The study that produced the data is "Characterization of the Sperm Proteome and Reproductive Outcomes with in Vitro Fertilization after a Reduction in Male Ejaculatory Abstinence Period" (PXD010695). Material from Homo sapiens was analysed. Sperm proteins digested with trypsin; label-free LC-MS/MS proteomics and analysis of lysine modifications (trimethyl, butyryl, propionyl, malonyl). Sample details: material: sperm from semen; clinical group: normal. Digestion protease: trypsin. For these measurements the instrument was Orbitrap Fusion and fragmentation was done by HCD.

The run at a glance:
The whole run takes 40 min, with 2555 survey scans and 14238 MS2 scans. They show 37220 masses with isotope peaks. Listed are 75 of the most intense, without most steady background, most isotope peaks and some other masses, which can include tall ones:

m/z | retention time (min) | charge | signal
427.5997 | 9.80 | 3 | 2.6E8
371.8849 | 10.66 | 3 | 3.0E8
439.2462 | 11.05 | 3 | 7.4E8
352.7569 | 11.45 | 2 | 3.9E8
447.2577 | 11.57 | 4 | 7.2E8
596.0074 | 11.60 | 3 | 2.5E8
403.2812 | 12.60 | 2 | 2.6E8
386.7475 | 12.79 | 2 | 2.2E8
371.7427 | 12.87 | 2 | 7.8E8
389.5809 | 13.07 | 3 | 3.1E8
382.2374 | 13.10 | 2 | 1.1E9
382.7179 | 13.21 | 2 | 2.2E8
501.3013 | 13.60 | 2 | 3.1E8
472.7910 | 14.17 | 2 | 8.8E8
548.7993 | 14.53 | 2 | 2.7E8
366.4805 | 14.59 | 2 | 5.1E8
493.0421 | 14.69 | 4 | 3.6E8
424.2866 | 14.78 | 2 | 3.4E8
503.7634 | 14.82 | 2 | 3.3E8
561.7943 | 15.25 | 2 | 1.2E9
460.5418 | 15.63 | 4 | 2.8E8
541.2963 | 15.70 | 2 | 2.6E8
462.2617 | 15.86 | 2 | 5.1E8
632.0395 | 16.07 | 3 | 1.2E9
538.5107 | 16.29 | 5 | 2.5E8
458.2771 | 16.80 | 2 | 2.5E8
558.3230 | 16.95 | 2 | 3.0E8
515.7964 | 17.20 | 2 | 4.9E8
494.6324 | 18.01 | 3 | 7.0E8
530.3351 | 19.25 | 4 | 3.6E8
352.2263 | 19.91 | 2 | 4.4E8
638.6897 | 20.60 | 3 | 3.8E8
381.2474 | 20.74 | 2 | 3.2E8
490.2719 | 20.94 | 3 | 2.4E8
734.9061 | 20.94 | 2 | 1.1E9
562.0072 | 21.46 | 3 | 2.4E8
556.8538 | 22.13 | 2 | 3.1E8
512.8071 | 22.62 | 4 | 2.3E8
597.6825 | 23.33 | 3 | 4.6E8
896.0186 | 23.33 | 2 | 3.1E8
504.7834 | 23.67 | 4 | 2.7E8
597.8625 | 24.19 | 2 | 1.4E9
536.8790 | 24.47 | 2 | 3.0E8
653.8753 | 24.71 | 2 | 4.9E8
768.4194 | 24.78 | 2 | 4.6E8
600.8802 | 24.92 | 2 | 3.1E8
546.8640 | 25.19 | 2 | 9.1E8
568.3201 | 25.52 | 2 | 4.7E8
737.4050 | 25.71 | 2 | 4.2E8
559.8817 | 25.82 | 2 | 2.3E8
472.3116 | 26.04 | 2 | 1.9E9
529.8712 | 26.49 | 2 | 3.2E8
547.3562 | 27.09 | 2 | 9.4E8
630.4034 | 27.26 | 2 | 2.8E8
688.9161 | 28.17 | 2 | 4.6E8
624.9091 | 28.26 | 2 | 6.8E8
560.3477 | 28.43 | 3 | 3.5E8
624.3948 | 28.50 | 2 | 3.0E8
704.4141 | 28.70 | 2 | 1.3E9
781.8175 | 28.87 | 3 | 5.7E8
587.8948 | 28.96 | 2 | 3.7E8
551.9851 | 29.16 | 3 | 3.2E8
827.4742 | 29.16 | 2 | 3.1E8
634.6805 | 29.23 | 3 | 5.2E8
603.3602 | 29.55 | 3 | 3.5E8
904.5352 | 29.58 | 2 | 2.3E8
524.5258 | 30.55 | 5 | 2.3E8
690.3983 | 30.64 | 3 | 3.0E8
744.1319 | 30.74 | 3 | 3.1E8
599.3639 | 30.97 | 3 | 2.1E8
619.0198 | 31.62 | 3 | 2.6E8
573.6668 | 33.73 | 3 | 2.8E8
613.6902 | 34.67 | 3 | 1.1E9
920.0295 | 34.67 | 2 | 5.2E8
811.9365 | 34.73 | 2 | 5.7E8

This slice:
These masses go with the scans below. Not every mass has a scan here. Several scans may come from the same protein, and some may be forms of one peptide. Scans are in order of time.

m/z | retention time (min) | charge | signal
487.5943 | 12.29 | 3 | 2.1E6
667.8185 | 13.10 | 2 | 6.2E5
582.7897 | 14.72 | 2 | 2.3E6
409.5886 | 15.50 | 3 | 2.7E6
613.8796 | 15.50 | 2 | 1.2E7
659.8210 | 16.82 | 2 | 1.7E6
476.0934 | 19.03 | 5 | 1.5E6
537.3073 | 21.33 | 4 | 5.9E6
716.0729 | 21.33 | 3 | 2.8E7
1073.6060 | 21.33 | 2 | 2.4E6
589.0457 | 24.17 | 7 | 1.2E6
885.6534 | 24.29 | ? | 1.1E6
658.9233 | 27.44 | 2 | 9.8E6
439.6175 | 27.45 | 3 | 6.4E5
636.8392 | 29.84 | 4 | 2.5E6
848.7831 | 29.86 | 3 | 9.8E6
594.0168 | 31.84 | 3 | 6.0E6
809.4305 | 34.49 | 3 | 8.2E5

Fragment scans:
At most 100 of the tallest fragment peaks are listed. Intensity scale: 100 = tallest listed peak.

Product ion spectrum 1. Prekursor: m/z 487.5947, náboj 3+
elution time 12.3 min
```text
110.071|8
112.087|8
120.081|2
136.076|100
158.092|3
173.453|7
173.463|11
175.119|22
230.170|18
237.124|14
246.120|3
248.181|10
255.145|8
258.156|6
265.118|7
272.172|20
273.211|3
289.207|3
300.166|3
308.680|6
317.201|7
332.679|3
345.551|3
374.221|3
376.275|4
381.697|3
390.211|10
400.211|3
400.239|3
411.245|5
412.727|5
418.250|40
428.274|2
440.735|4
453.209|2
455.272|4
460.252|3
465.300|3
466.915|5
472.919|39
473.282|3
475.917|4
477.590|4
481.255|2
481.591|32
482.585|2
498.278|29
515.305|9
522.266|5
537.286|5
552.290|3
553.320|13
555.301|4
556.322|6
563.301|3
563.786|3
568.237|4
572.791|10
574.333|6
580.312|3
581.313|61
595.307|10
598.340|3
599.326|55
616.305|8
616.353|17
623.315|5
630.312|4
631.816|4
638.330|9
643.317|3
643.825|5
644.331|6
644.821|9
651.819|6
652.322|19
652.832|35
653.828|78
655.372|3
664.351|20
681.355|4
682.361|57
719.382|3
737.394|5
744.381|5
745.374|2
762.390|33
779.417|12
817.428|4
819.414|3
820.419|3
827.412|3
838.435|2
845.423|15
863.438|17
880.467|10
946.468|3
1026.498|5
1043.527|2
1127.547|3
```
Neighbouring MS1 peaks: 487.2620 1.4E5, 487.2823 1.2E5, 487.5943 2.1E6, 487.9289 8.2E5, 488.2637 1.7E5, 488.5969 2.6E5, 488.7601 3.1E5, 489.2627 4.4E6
Fragment matches: y1+ +R at 175.12 | y2+ +P at 272.17 | y3+ +R at 428.27 | y4+ +S at 515.31 | y4++ at 258.16 | y5+ +T at 616.35 | y5++ at 308.68 | y6+ +Y at 779.42 | y6++ at 390.21 | y7+ +T at 880.47 | y7++ at 440.74 | y8+ +Y at 1043.53 | y8++ at 522.27 | y9++ +T at 572.79 | b1+ +(+229.16)-S at 317.20 | b2+ +T at 418.25 | b3+ +Y at 581.31 | b4+ +T at 682.36 | b5+ +Y at 845.42 | b6+ +T at 946.47 | b8++ +SR at 595.31 | y1-NH3+ at 158.09 | y2-NH3+ at 255.15 | y3-NH3+ at 411.25 | y4-NH3+ at 498.28 | y5-H2O+ at 598.34 | y5-NH3+ at 599.33 | y5-NH3++ at 300.17 | y6-NH3+ at 762.39 | y6-NH3++ at 381.70 | y7-NH3+ at 863.44 | y8-NH3+ at 1026.50 | y9-NH3+ at 1127.55 | y9-H2O++ at 563.79 | b2-H2O+ at 400.24 | b3-H2O+ at 563.30 | b4-H2O+ at 664.35 | b5-H2O+ at 827.41 | a1+ at 289.21 | a3+ at 553.32 | a5+ at 817.43 | prec-H2O+++ at 481.59 | int. TY-CO at 237.12 | int. TY at 265.12 | R-NH3 immonium at 112.09 | Y immonium at 136.08 | whole tag at 230.17
Top hit: (+229.16)-STYTYTSRPR
ID confidence: 99%
Could also be: none
Protein: Radial spoke head protein 3 homolog (RSPH3, Q86UC2)

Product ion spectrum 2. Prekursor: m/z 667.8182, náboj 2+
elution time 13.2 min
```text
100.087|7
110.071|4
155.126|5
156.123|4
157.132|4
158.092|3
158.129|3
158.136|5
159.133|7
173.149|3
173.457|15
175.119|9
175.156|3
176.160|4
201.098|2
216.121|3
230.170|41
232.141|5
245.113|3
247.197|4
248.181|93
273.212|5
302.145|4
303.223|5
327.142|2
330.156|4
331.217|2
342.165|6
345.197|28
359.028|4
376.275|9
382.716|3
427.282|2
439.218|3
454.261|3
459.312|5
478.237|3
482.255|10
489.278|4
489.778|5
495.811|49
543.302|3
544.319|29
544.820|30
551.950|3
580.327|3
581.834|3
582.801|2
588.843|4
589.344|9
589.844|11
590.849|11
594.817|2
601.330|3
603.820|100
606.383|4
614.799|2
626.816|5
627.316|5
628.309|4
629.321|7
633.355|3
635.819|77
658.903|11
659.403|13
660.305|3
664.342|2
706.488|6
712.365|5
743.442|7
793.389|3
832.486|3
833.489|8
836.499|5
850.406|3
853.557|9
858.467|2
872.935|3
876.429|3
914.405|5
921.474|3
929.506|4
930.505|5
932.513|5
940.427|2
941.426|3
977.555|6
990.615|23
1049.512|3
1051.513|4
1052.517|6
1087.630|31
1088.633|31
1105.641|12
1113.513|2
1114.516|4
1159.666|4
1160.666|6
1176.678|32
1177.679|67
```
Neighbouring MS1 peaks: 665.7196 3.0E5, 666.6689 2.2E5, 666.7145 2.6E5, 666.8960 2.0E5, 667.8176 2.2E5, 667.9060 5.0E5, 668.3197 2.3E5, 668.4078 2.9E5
Fragment matches: y1+ +R at 175.12 | y2+ +G at 232.14 | y4+ +M(+15.99)V at 478.24 | b1+ +(+229.16)-T at 331.22 | y1-NH3+ at 158.09 | y6-CH4SO+ at 664.34 | y7-CH4SO+ at 793.39 | b3-CH4SO+ at 543.30 | b6-CH4SO+ at 940.43 | a1+ at 303.22 | prec-CH4SO++ at 635.82 | whole tag at 230.17
Top hit: (+229.16)-TM(+15.99)EYSM(+15.99)VGR
ID confidence: 90%
Could also be: none
Protein: Radial spoke head protein 3 homolog (RSPH3, Q86UC2)

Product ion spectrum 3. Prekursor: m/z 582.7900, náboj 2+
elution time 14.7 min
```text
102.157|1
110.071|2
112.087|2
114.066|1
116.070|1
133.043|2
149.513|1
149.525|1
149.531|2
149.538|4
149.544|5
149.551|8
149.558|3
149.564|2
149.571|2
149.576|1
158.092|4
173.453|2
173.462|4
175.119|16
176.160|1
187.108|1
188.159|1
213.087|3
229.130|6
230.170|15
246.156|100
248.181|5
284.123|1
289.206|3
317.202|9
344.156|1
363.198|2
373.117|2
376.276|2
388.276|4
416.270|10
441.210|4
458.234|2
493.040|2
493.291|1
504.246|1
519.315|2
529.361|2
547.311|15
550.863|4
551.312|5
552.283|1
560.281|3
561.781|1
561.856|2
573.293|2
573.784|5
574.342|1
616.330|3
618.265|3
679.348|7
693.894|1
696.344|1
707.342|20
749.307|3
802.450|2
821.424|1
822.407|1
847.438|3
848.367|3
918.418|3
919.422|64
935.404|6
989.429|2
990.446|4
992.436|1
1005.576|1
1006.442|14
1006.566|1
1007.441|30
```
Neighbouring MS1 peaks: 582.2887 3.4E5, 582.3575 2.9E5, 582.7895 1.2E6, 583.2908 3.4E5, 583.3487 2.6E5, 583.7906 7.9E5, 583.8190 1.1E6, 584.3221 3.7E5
Fragment matches: -
Top hit: unassigned

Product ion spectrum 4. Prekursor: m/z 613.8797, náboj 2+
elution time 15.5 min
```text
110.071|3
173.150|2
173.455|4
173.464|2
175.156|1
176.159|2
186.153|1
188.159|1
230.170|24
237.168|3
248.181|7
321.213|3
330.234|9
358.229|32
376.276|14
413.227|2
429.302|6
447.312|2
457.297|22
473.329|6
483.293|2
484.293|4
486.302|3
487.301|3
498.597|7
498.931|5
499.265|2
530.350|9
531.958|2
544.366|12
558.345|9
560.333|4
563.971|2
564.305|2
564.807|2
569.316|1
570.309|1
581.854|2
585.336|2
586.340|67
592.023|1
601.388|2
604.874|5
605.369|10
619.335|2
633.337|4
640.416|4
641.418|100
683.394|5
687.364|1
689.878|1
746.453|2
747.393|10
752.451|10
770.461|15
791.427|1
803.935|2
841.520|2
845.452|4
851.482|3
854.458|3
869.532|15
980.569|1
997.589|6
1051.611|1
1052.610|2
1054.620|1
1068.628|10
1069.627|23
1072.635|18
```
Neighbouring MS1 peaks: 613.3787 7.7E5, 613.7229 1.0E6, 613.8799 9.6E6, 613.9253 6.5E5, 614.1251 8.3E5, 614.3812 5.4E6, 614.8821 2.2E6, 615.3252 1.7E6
Fragment matches: y1+ +K(+229.16) at 376.28 | y2+ +A at 447.31 | y3+ +P at 544.37 | y4+ +P at 641.42 | y4++ at 321.21 | y5+ +E at 770.46 | y6+ +V at 869.53 | b1+ +(+229.16)-Q at 358.23 | b2+ +V at 457.30 | b3+ +E at 586.34 | b4+ +P at 683.39 | b6+ +PA at 851.48 | y5-H2O+ at 752.45 | b3-NH3+ at 569.32 | a1+ at 330.23 | a2+ at 429.30 | a3+ at 558.35 | prec-H2O++ at 604.87 | prec-NH3++ at 605.37 | whole tag at 230.17
Top hit: (+229.16)-QVEPPAK(+229.16)
ID confidence: 99%
Could also be: none
Protein: Isoform 2 of Elongation factor 1-delta (EEF1D, P29692-2) (or a close relative)

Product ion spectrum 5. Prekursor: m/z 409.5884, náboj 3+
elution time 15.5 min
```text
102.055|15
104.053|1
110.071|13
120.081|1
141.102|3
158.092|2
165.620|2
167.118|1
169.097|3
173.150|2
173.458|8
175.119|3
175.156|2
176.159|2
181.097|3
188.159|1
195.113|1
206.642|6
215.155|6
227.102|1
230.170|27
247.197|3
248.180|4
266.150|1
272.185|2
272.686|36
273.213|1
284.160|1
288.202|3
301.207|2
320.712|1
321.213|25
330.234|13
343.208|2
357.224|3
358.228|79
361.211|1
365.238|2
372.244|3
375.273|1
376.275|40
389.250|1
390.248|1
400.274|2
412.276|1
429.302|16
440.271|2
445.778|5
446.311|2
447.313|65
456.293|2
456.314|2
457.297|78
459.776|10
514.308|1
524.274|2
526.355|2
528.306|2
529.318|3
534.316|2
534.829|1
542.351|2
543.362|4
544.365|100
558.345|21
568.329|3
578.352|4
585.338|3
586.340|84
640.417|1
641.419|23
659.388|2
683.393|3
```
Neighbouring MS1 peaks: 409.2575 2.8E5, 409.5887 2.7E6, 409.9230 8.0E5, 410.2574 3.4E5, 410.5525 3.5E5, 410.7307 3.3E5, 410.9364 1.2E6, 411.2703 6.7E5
Same neutral mass as scan 4, in a different charge state and at about the same time. Shared peaks include scan 4's b2+, b3+, b4+, y1+, y2+, y3+, y4+ and y4++.
Fragment matches: y1+ +K(+229.16) at 376.28 | y2+ +A at 447.31 | y3+ +P at 544.37 | y3++ at 272.69 | y4+ +P at 641.42 | y4++ at 321.21 | b1+ +(+229.16)-Q at 358.23 | b2+ +V at 457.30 | b3+ +E at 586.34 | b4+ +P at 683.39 | y3-H2O+ at 526.36 | b2-NH3+ at 440.27 | b3-H2O+ at 568.33 | a1+ at 330.23 | a2+ at 429.30 | a3+ at 558.35 | int. PA-CO at 141.10 | int. PP-CO at 167.12 | int. PA at 169.10 | int. PP at 195.11 | int. EP at 227.10 | int. PPA at 266.15 | E immonium at 102.06 | whole tag at 230.17
Top hit: (+229.16)-QVEPPAK(+229.16)
ID confidence: 99%
Could also be: none
Protein: Isoform 2 of Elongation factor 1-delta (EEF1D, P29692-2) (or a close relative)

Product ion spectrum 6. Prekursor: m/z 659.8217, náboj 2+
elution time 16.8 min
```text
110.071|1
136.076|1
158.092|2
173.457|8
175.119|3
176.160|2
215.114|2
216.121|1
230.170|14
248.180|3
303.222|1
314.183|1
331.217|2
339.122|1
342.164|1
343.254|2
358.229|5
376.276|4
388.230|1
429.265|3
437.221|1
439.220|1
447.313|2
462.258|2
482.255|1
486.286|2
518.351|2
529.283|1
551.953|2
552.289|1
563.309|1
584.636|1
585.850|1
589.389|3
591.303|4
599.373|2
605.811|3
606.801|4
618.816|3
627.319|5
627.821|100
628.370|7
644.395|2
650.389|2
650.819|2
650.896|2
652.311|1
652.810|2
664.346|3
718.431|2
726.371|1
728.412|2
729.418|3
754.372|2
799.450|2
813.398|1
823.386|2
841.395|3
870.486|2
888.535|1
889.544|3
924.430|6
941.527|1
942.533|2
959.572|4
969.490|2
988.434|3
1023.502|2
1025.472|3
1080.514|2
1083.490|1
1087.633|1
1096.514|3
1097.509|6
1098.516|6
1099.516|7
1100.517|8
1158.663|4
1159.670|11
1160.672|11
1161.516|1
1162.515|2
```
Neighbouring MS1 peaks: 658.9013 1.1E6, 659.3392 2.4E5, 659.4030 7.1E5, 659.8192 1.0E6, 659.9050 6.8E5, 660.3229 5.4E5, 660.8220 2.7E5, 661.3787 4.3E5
Fragment matches: y1+ +R at 175.12 | b1+ +(+229.16)-T at 331.22 | b2+ +M at 462.26 | b3+ +E at 591.30 | b4+ +Y at 754.37 | b5+ +S at 841.40 | b6+ +M(+15.99) at 988.43 | y1-NH3+ at 158.09 | y2-NH3+ at 215.11 | y3-NH3+ at 314.18 | y8-CH4SO+ at 924.43 | b5-H2O+ at 823.39 | b7-CH4SO+ at 1023.50 | a1+ at 303.22 | a3+ at 563.31 | a4+ at 726.37 | a5+ at 813.40 | prec-CH4SO++ at 627.82 | prec-H2O++ at 650.82 | Y immonium at 136.08 | whole tag at 230.17
Top hit: (+229.16)-TMEYSM(+15.99)VGR
ID confidence: 90%
Could also be: none
Protein: Radial spoke head protein 3 homolog (RSPH3, Q86UC2)
Likely co-fragmented peptide: (+229.16)-QAGLEAAAK(+229.16) [z=2] - y1+ at 376.28 | b2+ at 429.27 | y2+ at 447.31 | b3+ at 486.29 | y3+ at 518.35 | y4+ at 589.39 | b4+ at 599.37 | y5+ at 718.43 | b5+ at 728.41 | b6+ at 799.45 | b7+ at 870.49 | y7+ at 888.54 | b8+ at 941.53 | y8+ at 959.57

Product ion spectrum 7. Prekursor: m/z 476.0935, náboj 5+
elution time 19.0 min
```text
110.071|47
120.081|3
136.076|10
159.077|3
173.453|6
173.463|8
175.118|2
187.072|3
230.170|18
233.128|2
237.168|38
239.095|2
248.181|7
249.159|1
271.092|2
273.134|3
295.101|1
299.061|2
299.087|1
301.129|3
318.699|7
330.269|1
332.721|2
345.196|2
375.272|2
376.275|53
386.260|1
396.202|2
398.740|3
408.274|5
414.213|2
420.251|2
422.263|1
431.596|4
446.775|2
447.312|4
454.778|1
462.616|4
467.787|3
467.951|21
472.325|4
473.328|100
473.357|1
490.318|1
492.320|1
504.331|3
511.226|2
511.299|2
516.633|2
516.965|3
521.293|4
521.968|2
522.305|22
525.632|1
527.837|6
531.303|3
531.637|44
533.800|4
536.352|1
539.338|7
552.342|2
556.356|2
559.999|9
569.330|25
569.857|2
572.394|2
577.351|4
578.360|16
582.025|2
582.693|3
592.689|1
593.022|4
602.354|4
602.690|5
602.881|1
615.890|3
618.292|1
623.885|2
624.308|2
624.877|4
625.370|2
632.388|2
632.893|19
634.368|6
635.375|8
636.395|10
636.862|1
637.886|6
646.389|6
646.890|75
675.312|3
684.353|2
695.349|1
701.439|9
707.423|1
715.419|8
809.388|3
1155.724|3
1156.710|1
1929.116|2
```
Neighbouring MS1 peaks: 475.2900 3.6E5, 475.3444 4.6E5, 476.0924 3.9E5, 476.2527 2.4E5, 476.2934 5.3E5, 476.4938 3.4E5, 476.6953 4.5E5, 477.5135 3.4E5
Fragment matches: y1+ +K(+229.16) at 376.28 | y2+ +P at 473.33 | y2++ at 237.17 | y3+ +V at 572.39 | b1+ +(+229.16)-D at 345.20 | b3++ +IK(+229.16) at 408.27 | b5++ +PA at 492.32 | b6++ +A at 527.84 | b7+ +T at 1155.72 | b7++ at 578.36 | b8++ +H at 646.89 | b8+++ at 431.60 | b9++ +H at 715.42 | b10+++ +Y at 531.64 | b11+++ +L at 569.33 | b12+++ +V at 602.35 | b13+++ +V at 635.38 | b8-H2O++ at 637.89 | int. HY-CO at 273.13 | int. HY at 301.13 | int. HYL at 414.21 | H immonium at 110.07 | Y immonium at 136.08 | whole tag at 230.17 | b12+++ iso1 at 602.69
Top hit: (+229.16)-DIK(+229.16)PAATHHYLVVPK(+229.16)
ID confidence: 99%
Could also be: none
Protein: Adenosine 5'-monophosphoramidase HINT3 (HINT3, Q9NQE9)

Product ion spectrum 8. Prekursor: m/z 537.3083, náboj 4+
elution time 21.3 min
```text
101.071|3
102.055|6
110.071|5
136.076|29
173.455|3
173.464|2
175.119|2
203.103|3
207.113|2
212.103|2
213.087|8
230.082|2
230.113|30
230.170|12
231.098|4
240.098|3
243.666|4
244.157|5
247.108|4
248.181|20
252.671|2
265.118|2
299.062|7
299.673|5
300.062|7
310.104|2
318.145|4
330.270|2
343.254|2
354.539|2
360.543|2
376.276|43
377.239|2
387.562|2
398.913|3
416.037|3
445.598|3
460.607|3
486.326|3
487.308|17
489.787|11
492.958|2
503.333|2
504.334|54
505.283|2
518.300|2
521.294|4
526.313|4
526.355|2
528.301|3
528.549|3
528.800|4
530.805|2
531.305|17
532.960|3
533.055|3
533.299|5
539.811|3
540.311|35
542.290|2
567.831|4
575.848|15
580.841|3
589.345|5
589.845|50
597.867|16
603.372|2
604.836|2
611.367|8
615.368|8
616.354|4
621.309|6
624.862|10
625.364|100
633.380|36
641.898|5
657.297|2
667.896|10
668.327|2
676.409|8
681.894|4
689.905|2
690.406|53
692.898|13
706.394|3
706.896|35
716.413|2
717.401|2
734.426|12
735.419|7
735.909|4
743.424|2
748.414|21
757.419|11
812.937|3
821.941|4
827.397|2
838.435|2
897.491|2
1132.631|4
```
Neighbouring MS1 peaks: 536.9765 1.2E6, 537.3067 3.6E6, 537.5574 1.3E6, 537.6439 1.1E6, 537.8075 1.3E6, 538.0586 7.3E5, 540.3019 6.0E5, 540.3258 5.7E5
Fragment matches: y1+ +K(+229.16) at 376.28 | y2+ +Q at 504.33 | y2++ at 252.67 | y3+ +E at 633.38 | y4+ +T at 734.43 | y5+ +Y at 897.49 | b1+ +(+229.16)-F at 377.24 | b3+ +ED at 621.31 | b4++ +K(+229.16) at 489.79 | b5++ +T at 540.31 | b6++ +V at 589.85 | b7++ +A at 625.36 | b8++ +Y at 706.90 | b9++ +T at 757.42 | b10++ +E at 821.94 | y2-H2O+ at 486.33 | y2-NH3+ at 487.31 | y2-NH3++ at 244.16 | y3-H2O+ at 615.37 | y3-NH3+ at 616.35 | y4-H2O+ at 716.41 | y4-NH3+ at 717.40 | b5-H2O++ at 531.31 | b6-H2O++ at 580.84 | b9-H2O++ at 748.41 | b10-H2O++ at 812.94 | prec-NH3++++ at 533.06 | int. TE-CO at 203.10 | int. TE-H2O at 213.09 | int. TE at 231.10 | int. YT-H2O at 247.11 | int. YT at 265.12 | Q immonium at 101.07 | E immonium at 102.06 | Y immonium at 136.08 | whole tag at 230.17
Top hit: (+229.16)-FEDK(+229.16)TVAYTEQK(+229.16)
ID confidence: 99%
Could also be: none
Protein: Protein disulfide-isomerase A3 (PDIA3, P30101)

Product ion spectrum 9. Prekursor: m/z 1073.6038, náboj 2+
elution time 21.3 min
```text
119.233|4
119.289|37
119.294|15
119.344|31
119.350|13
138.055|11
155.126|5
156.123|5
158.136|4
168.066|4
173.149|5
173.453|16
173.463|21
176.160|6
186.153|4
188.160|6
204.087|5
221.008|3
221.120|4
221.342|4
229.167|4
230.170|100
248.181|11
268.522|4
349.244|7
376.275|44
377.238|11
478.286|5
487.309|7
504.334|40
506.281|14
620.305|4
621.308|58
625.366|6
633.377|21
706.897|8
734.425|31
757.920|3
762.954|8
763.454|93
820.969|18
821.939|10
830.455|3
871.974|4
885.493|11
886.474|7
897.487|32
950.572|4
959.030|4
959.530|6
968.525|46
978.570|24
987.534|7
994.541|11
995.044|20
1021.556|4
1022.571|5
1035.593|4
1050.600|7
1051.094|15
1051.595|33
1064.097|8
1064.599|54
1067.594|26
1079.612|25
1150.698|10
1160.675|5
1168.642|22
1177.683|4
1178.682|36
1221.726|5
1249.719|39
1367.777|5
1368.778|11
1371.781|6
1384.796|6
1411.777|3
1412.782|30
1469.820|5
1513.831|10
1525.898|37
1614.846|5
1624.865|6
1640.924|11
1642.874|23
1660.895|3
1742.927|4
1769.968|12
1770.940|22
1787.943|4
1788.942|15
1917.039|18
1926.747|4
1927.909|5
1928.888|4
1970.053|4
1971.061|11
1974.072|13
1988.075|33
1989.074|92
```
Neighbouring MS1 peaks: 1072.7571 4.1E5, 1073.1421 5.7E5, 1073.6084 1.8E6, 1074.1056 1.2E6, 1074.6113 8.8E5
The same neutral mass as scan 8, in a different charge state and at about the same time. Recurring here: scan 8's b7++, b8++, b10++, y1+, y2+, y3+, y4+ and y5+.
Fragment matches: y1+ +K(+229.16) at 376.28 | y2+ +Q at 504.33 | y3+ +E at 633.38 | y4+ +T at 734.43 | y5+ +Y at 897.49 | y6+ +A at 968.53 | y7+ +V at 1067.59 | y8+ +T at 1168.64 | y9+ +K(+229.16) at 1525.90 | y9++ at 763.45 | y10+ +D at 1640.92 | y10++ at 820.97 | y11+ +E at 1769.97 | y11++ at 885.49 | b1+ +(+229.16)-F at 377.24 | b2+ +E at 506.28 | b3+ +D at 621.31 | b4+ +K(+229.16) at 978.57 | b5+ +T at 1079.61 | b6+ +V at 1178.68 | b7+ +A at 1249.72 | b7++ at 625.37 | b8+ +Y at 1412.78 | b8++ at 706.90 | b9+ +T at 1513.83 | b10+ +E at 1642.87 | b10++ at 821.94 | b11+ +Q at 1770.94 | y2-NH3+ at 487.31 | b6-H2O+ at 1160.68 | b10-H2O+ at 1624.87 | a1+ at 349.24 | a2+ at 478.29 | a4+ at 950.57 | a7+ at 1221.73 | a8+ at 1384.80 | a11+ at 1742.93 | prec-H2O++ at 1064.60 | whole tag at 230.17
Top hit: (+229.16)-FEDK(+229.16)TVAYTEQK(+229.16)
ID confidence: 99%
Could also be: none
Protein: Protein disulfide-isomerase A3 (PDIA3, P30101)

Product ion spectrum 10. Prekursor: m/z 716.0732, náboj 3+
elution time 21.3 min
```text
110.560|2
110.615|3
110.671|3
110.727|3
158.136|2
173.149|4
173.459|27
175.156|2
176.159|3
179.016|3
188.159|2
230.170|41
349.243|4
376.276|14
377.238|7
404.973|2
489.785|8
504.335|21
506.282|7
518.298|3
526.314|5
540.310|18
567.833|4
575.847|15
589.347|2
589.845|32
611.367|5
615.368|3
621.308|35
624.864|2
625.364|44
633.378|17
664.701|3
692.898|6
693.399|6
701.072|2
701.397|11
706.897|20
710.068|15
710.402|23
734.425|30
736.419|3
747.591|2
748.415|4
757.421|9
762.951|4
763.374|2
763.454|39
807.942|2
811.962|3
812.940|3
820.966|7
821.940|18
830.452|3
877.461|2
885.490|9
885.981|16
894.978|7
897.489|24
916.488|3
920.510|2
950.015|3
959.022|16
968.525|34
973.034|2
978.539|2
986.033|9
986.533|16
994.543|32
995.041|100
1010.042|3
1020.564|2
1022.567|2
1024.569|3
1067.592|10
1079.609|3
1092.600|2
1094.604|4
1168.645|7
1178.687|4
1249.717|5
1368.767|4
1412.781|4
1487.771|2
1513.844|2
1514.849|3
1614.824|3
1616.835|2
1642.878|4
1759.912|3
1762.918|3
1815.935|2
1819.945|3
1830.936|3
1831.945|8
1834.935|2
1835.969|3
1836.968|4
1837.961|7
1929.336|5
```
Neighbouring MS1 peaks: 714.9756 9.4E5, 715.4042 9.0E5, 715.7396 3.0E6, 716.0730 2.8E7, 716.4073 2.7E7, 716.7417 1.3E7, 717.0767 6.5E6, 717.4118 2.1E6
The same neutral mass as scan 9, in a different charge state and at about the same time. Recurring here: that scan's y4+, y5+, y6+, y7+, y8+, y9++, y10++ and y11++.
Fragment matches: y1+ +K(+229.16) at 376.28 | y2+ +Q at 504.34 | y3+ +E at 633.38 | y4+ +T at 734.43 | y5+ +Y at 897.49 | y6+ +A at 968.53 | y7+ +V at 1067.59 | y8+ +T at 1168.65 | y9++ +K(+229.16) at 763.45 | y10++ +D at 820.97 | y11++ +E at 885.49 | b1+ +(+229.16)-F at 377.24 | b2+ +E at 506.28 | b3+ +D at 621.31 | b4++ +K(+229.16) at 489.79 | b5+ +T at 1079.61 | b5++ at 540.31 | b6+ +V at 1178.69 | b6++ at 589.85 | b7+ +A at 1249.72 | b7++ at 625.36 | b8+ +Y at 1412.78 | b8++ at 706.90 | b9+ +T at 1513.84 | b9++ at 757.42 | b10+ +E at 1642.88 | b10++ at 821.94 | y3-H2O+ at 615.37 | y10-H2O++ at 811.96 | b9-H2O++ at 748.42 | b10-H2O++ at 812.94 | b11-NH3++ at 877.46 | a1+ at 349.24 | prec-H2O+++ at 710.07 | prec-NH3+++ at 710.40 | whole tag at 230.17 | b9+ iso1 at 1514.85
Top hit: (+229.16)-FEDK(+229.16)TVAYTEQK(+229.16)
ID confidence: 99%
Could also be: none
Protein: Protein disulfide-isomerase A3 (PDIA3, P30101)

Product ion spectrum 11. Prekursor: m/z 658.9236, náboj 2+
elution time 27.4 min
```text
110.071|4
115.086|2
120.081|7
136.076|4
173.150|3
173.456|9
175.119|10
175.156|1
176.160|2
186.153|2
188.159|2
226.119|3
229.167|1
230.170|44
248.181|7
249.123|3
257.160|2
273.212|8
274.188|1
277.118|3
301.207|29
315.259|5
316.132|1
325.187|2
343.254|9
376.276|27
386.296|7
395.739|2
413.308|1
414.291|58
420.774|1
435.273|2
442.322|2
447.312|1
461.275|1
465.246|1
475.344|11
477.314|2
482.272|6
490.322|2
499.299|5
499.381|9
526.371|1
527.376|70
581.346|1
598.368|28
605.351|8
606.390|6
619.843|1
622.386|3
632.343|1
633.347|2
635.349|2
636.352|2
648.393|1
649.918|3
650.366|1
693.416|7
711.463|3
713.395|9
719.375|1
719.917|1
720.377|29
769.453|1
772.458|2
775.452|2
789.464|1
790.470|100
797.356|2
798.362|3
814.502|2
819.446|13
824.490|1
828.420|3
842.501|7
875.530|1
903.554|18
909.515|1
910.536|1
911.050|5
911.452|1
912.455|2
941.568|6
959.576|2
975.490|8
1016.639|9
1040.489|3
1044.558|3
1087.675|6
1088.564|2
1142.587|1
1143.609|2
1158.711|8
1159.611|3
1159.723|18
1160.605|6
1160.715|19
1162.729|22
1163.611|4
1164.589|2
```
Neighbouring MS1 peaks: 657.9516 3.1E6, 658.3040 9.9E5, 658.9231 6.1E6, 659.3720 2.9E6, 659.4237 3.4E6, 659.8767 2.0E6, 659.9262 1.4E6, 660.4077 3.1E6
Fragment matches: y1+ +K(+229.16) at 376.28 | y2+ +V at 475.34 | y3+ +M at 606.39 | y4+ +S at 693.42 | y5+ +P at 790.47 | y5++ at 395.74 | y6+ +L at 903.55 | y7+ +L at 1016.64 | b1+ +(+229.16)-A at 301.21 | b2+ +L at 414.29 | b3+ +L at 527.38 | b5+ +PS at 711.46 | b6+ +M at 842.50 | b7+ +V at 941.57 | y5-H2O+ at 772.46 | b6-H2O+ at 824.49 | a1+ at 273.21 | a2+ at 386.30 | a3+ at 499.38 | a6+ at 814.50 | prec-H2O++ at 649.92 | int. PSM at 316.13 | whole tag at 230.17
Top hit: (+229.16)-ALLPSMVK(+229.16)
ID confidence: 99%
Could also be: none
Protein: Maestro heat-like repeat-containing protein family member 7 (MROH7, Q68CQ1)
Likely co-fragmented peptide: (+229.16)-LFDDVPQVR [z=2] - y1+ at 175.12 | y2+ at 274.19 | b2+ at 490.32 | y4+ at 499.30 | y5+ at 598.37 | b3+ at 605.35 | y6+ at 713.40 | b4+ at 720.38 | b5+ at 819.45 | y7+ at 828.42 | y8+ at 975.49 | b7+ at 1044.56

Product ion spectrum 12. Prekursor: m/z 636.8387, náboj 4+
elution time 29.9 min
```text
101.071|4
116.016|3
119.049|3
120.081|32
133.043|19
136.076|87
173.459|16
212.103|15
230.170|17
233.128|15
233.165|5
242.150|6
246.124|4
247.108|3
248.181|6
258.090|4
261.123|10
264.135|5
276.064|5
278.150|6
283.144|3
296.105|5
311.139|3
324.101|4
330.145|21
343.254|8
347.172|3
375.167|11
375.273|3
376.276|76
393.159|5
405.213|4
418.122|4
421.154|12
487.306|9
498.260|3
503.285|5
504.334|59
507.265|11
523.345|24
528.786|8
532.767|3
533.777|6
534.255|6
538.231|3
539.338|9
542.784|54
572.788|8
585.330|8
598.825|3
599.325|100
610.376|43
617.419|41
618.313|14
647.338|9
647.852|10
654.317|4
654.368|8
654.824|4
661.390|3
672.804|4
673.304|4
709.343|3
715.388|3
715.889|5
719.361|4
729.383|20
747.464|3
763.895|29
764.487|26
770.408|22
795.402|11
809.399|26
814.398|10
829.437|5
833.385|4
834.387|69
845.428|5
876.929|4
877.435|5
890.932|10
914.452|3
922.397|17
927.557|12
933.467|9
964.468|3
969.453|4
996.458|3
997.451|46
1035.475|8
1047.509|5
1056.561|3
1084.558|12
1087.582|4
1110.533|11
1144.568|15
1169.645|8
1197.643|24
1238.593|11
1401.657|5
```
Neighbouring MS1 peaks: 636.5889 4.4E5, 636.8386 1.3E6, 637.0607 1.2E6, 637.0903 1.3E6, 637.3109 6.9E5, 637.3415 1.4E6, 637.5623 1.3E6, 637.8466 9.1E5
Fragment matches: y1+ +K(+229.16) at 376.28 | y2+ +Q at 504.33 | y3+ +L at 617.42 | y4+ +F at 764.49 | y5+ +Y at 927.56 | y6+ +C(+57.02) at 1087.58 | b6+ at 829.44 | b8++ +PS at 507.27 | b9+ +A at 1084.56 | b9++ at 542.78 | b10+ +L at 1197.64 | b10++ at 599.33 | b11++ +P at 647.85 | b12++ +Y at 729.38 | b13++ +C(+57.02) at 809.40 | b14++ +Y at 890.93 | b15++ +F at 964.47 | y2-NH3+ at 487.31 | y4-NH3+ at 747.46 | b8-H2O++ at 498.26 | b9-H2O++ at 533.78 | a9+ at 1056.56 | a10+ at 1169.65 | int. PY-CO at 233.13 | int. LQ at 242.15 | int. PY at 261.12 | int. YF-CO at 283.14 | int. YC(+57.02)-CO at 296.11 | int. YF at 311.14 | int. YC(+57.02) at 324.10 | int. PYC(+57.02) at 421.15 | Q immonium at 101.07 | F immonium at 120.08 | C(cam) immonium at 133.04 | Y immonium at 136.08 | whole tag at 230.17
Top hit: (+229.16)-RADGEAPSALPYC(+57.02)YFLQK(+229.16)
ID confidence: 99%
Could also be: none
Protein: Isoform 2 of Elongation factor 1-delta (EEF1D, P29692-2)
Likely co-fragmented peptide: (+229.16)-IC(+57.02)DTDYIQYPNYC(+57.02)SFK(+229.16) [z=4] - b2+ at 503.29 | y2+ at 523.35 | y3+ at 610.38 | b3+ at 618.31 | b4+ at 719.36 | y4+ at 770.41 | b5+ at 834.39 | y5+ at 933.47 | b6+ at 997.45 | y6+ at 1047.51 | b7+ at 1110.53 | y7+ at 1144.57 | b8+ at 1238.59 | b9+ at 1401.66

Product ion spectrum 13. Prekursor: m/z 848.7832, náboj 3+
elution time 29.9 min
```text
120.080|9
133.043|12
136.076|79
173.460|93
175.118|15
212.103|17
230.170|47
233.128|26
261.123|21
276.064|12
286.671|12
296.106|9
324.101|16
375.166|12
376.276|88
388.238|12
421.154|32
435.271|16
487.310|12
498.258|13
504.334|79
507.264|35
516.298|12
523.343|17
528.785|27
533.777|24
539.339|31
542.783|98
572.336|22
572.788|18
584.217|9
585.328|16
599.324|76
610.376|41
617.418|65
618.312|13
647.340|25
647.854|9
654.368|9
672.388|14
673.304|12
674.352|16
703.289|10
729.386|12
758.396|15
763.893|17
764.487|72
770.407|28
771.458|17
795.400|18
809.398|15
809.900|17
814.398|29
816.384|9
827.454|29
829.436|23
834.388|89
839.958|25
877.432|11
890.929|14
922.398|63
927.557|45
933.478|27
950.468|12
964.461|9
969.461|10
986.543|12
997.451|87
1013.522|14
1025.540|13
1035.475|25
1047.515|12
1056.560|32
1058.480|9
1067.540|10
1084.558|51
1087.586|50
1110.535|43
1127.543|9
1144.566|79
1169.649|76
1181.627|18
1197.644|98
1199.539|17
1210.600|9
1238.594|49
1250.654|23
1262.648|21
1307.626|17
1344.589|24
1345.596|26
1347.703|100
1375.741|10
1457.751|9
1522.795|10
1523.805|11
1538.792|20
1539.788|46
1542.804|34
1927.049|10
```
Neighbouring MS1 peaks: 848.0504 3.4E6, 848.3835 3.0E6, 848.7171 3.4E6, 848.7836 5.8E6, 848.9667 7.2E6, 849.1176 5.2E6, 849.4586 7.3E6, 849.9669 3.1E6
The same neutral mass as scan 12, at another charge and at about the same time. The peaks in common include that scan's b14++, b15++, y1+, y2+, y3+, y4+, y5+ and y6+.
Fragment matches: y1+ +K(+229.16) at 376.28 | y2+ +Q at 504.33 | y3+ +L at 617.42 | y4+ +F at 764.49 | y5+ +Y at 927.56 | y6+ +C(+57.02) at 1087.59 | y7+ +Y at 1250.65 | y8+ +P at 1347.70 | y8++ at 674.35 | b3+ +(+229.16)-RAD at 572.34 | b3++ at 286.67 | b5+ +GE at 758.40 | b6+ +A at 829.44 | b8+ +PS at 1013.52 | b8++ at 507.26 | b9+ +A at 1084.56 | b9++ at 542.78 | b10+ +L at 1197.64 | b10++ at 599.32 | b11++ +P at 647.85 | b12+ +Y at 1457.75 | b12++ at 729.39 | b13++ +C(+57.02) at 809.40 | b14++ +Y at 890.93 | b15++ +F at 964.46 | y2-NH3+ at 487.31 | b8-H2O++ at 498.26 | b9-NH3+ at 1067.54 | b9-H2O++ at 533.78 | a9+ at 1056.56 | a10+ at 1169.65 | int. PY-CO at 233.13 | int. PY at 261.12 | int. YC(+57.02)-CO at 296.11 | int. YC(+57.02) at 324.10 | int. PYC(+57.02) at 421.15 | int. PYC(+57.02)Y at 584.22 | F immonium at 120.08 | C(cam) immonium at 133.04 | Y immonium at 136.08 | whole tag at 230.17 | b13++ iso1 at 809.90
Top hit: (+229.16)-RADGEAPSALPYC(+57.02)YFLQK(+229.16)
ID confidence: 99%
Could also be: none
Protein: Isoform 2 of Elongation factor 1-delta (EEF1D, P29692-2)
Likely co-fragmented peptide: (+229.16)-IC(+57.02)DTDYIQYPNYC(+57.02)SFK(+229.16) [z=3] - y2+ at 523.34 | y3+ at 610.38 | b3+ at 618.31 | y4+ at 770.41 | b5+ at 834.39 | b6+ at 997.45 | y6+ at 1047.52 | b7+ at 1110.54 | y7+ at 1144.57 | b8+ at 1238.59 | y8+ at 1307.63

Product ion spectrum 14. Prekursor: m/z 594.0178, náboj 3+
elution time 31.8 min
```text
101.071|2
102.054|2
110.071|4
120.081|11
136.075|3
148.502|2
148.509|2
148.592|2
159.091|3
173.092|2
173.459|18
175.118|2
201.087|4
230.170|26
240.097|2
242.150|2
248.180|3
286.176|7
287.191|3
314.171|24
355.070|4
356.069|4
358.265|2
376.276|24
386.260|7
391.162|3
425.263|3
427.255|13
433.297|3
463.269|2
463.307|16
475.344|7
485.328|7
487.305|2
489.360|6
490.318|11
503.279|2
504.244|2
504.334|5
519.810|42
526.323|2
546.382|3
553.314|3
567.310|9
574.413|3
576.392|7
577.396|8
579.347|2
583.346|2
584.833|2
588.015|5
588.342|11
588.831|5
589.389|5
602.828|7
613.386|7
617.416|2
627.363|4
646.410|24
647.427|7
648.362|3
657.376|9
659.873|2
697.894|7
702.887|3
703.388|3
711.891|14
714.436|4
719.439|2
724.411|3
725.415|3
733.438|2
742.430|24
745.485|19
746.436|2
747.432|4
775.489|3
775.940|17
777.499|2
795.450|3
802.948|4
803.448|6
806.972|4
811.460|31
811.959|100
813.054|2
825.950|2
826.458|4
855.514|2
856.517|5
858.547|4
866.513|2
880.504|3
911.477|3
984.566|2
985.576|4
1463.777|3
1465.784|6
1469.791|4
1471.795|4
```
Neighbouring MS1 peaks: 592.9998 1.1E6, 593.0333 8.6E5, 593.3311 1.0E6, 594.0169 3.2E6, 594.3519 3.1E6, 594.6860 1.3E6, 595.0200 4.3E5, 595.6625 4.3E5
Fragment matches: -
Top hit: unknown

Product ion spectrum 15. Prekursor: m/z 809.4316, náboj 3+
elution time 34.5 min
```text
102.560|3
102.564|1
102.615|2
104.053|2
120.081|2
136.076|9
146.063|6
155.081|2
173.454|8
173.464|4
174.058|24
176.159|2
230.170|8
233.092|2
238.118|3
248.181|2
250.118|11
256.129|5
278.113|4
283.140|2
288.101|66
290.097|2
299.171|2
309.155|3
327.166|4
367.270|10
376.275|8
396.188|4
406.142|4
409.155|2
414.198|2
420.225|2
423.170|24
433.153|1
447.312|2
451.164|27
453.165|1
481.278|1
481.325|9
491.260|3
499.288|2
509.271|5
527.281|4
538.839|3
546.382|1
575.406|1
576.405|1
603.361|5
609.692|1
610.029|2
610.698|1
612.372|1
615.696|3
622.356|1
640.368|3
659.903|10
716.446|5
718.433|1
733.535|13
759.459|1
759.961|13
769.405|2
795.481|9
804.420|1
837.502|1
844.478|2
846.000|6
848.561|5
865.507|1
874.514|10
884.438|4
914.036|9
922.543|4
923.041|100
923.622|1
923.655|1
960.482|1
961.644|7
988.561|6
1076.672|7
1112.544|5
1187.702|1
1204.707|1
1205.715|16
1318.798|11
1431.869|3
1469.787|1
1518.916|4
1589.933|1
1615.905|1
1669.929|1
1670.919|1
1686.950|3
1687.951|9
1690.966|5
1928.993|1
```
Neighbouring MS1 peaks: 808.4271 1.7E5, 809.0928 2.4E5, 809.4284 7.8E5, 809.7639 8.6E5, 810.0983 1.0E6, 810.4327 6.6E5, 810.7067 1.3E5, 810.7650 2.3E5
Fragment matches: y1+ +K(+229.16) at 376.28 | y2+ +K(+229.16) at 733.54 | y2++ at 367.27 | y3+ +D at 848.56 | y4+ +I at 961.64 | y4++ at 481.33 | y5+ +D at 1076.67 | y5++ at 538.84 | y6+ +E at 1205.72 | y6++ at 603.36 | y7+ +I at 1318.80 | y7++ at 659.90 | y8++ +L at 716.45 | y9+ +S at 1518.92 | y9++ at 759.96 | y10++ +A at 795.48 | y11++ +T at 846.00 | y12++ +G at 874.51 | y13++ +P at 923.04 | y14++ +M at 988.56 | b1+ +(+42.01)-M at 174.06 | b2+ +N at 288.10 | b3+ +Y at 451.16 | y6-H2O+ at 1187.70 | y12-H2O++ at 865.51 | y13-H2O++ at 914.04 | b3-H2O+ at 433.15 | a1+ at 146.06 | a3+ at 423.17 | int. PG at 155.08 | int. PGT-H2O at 238.12 | int. NY-CO at 250.12 | int. PGT at 256.13 | int. NY at 278.11 | int. PGTA at 327.17 | int. NYM at 409.16 | int. PGTAS at 414.20 | int. PGTASL at 527.28 | M immonium at 104.05 | Y immonium at 136.08 | whole tag at 230.17
Top hit: (+42.01)-MNYMPGTASLIEDIDK(+229.16)K(+229.16)
ID confidence: 99%
Could also be: none
Protein: U6 snRNA-associated Sm-like protein LSm1 (LSM1, O15116)

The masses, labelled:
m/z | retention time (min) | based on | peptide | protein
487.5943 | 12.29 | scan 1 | (+229.16)-STYTYTSRPR | RSPH3
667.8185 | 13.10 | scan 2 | (+229.16)-TM(+15.99)EYSM(+15.99)VGR | RSPH3
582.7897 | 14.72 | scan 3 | unknown | -
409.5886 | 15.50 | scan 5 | (+229.16)-QVEPPAK(+229.16) | EEF1D (or a close relative)
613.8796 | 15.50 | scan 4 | (+229.16)-QVEPPAK(+229.16) | EEF1D (or a close relative)
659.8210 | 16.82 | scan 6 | (+229.16)-TMEYSM(+15.99)VGR | RSPH3
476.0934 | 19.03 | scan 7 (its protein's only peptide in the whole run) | (+229.16)-DIK(+229.16)PAATHHYLVVPK(+229.16) | HINT3 (rests on one peptide)
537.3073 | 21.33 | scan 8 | (+229.16)-FEDK(+229.16)TVAYTEQK(+229.16) | PDIA3
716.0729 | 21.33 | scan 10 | (+229.16)-FEDK(+229.16)TVAYTEQK(+229.16) | PDIA3
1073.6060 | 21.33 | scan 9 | (+229.16)-FEDK(+229.16)TVAYTEQK(+229.16) | PDIA3
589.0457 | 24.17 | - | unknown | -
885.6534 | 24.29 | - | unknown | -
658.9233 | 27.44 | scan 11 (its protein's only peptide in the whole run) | (+229.16)-ALLPSMVK(+229.16) | MROH7 (rests on one peptide)
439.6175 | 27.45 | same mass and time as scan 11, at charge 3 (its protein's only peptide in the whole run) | (+229.16)-ALLPSMVK(+229.16) | MROH7 (rests on one peptide)
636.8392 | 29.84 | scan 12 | (+229.16)-RADGEAPSALPYC(+57.02)YFLQK(+229.16) | EEF1D
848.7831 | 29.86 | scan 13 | (+229.16)-RADGEAPSALPYC(+57.02)YFLQK(+229.16) | EEF1D
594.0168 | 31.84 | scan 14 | unknown | -
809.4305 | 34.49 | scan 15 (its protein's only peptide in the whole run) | (+42.01)-MNYMPGTASLIEDIDK(+229.16)K(+229.16) | LSM1 (rests on one peptide)

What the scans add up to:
- Scans 1, 2 and 6: 2 peptides of Radial spoke head protein 3 homolog (RSPH3, Q86UC2). These scans cover residues 156-165 and 445-453 of its 560 residues.
- Scans 4, 5, 12 and 13: 2 peptides of Isoform 2 of Elongation factor 1-delta (EEF1D, P29692-2). These scans cover residues 293-310 and 503-509 of its 647 residues. 1 of the peptides could also come from a close relative.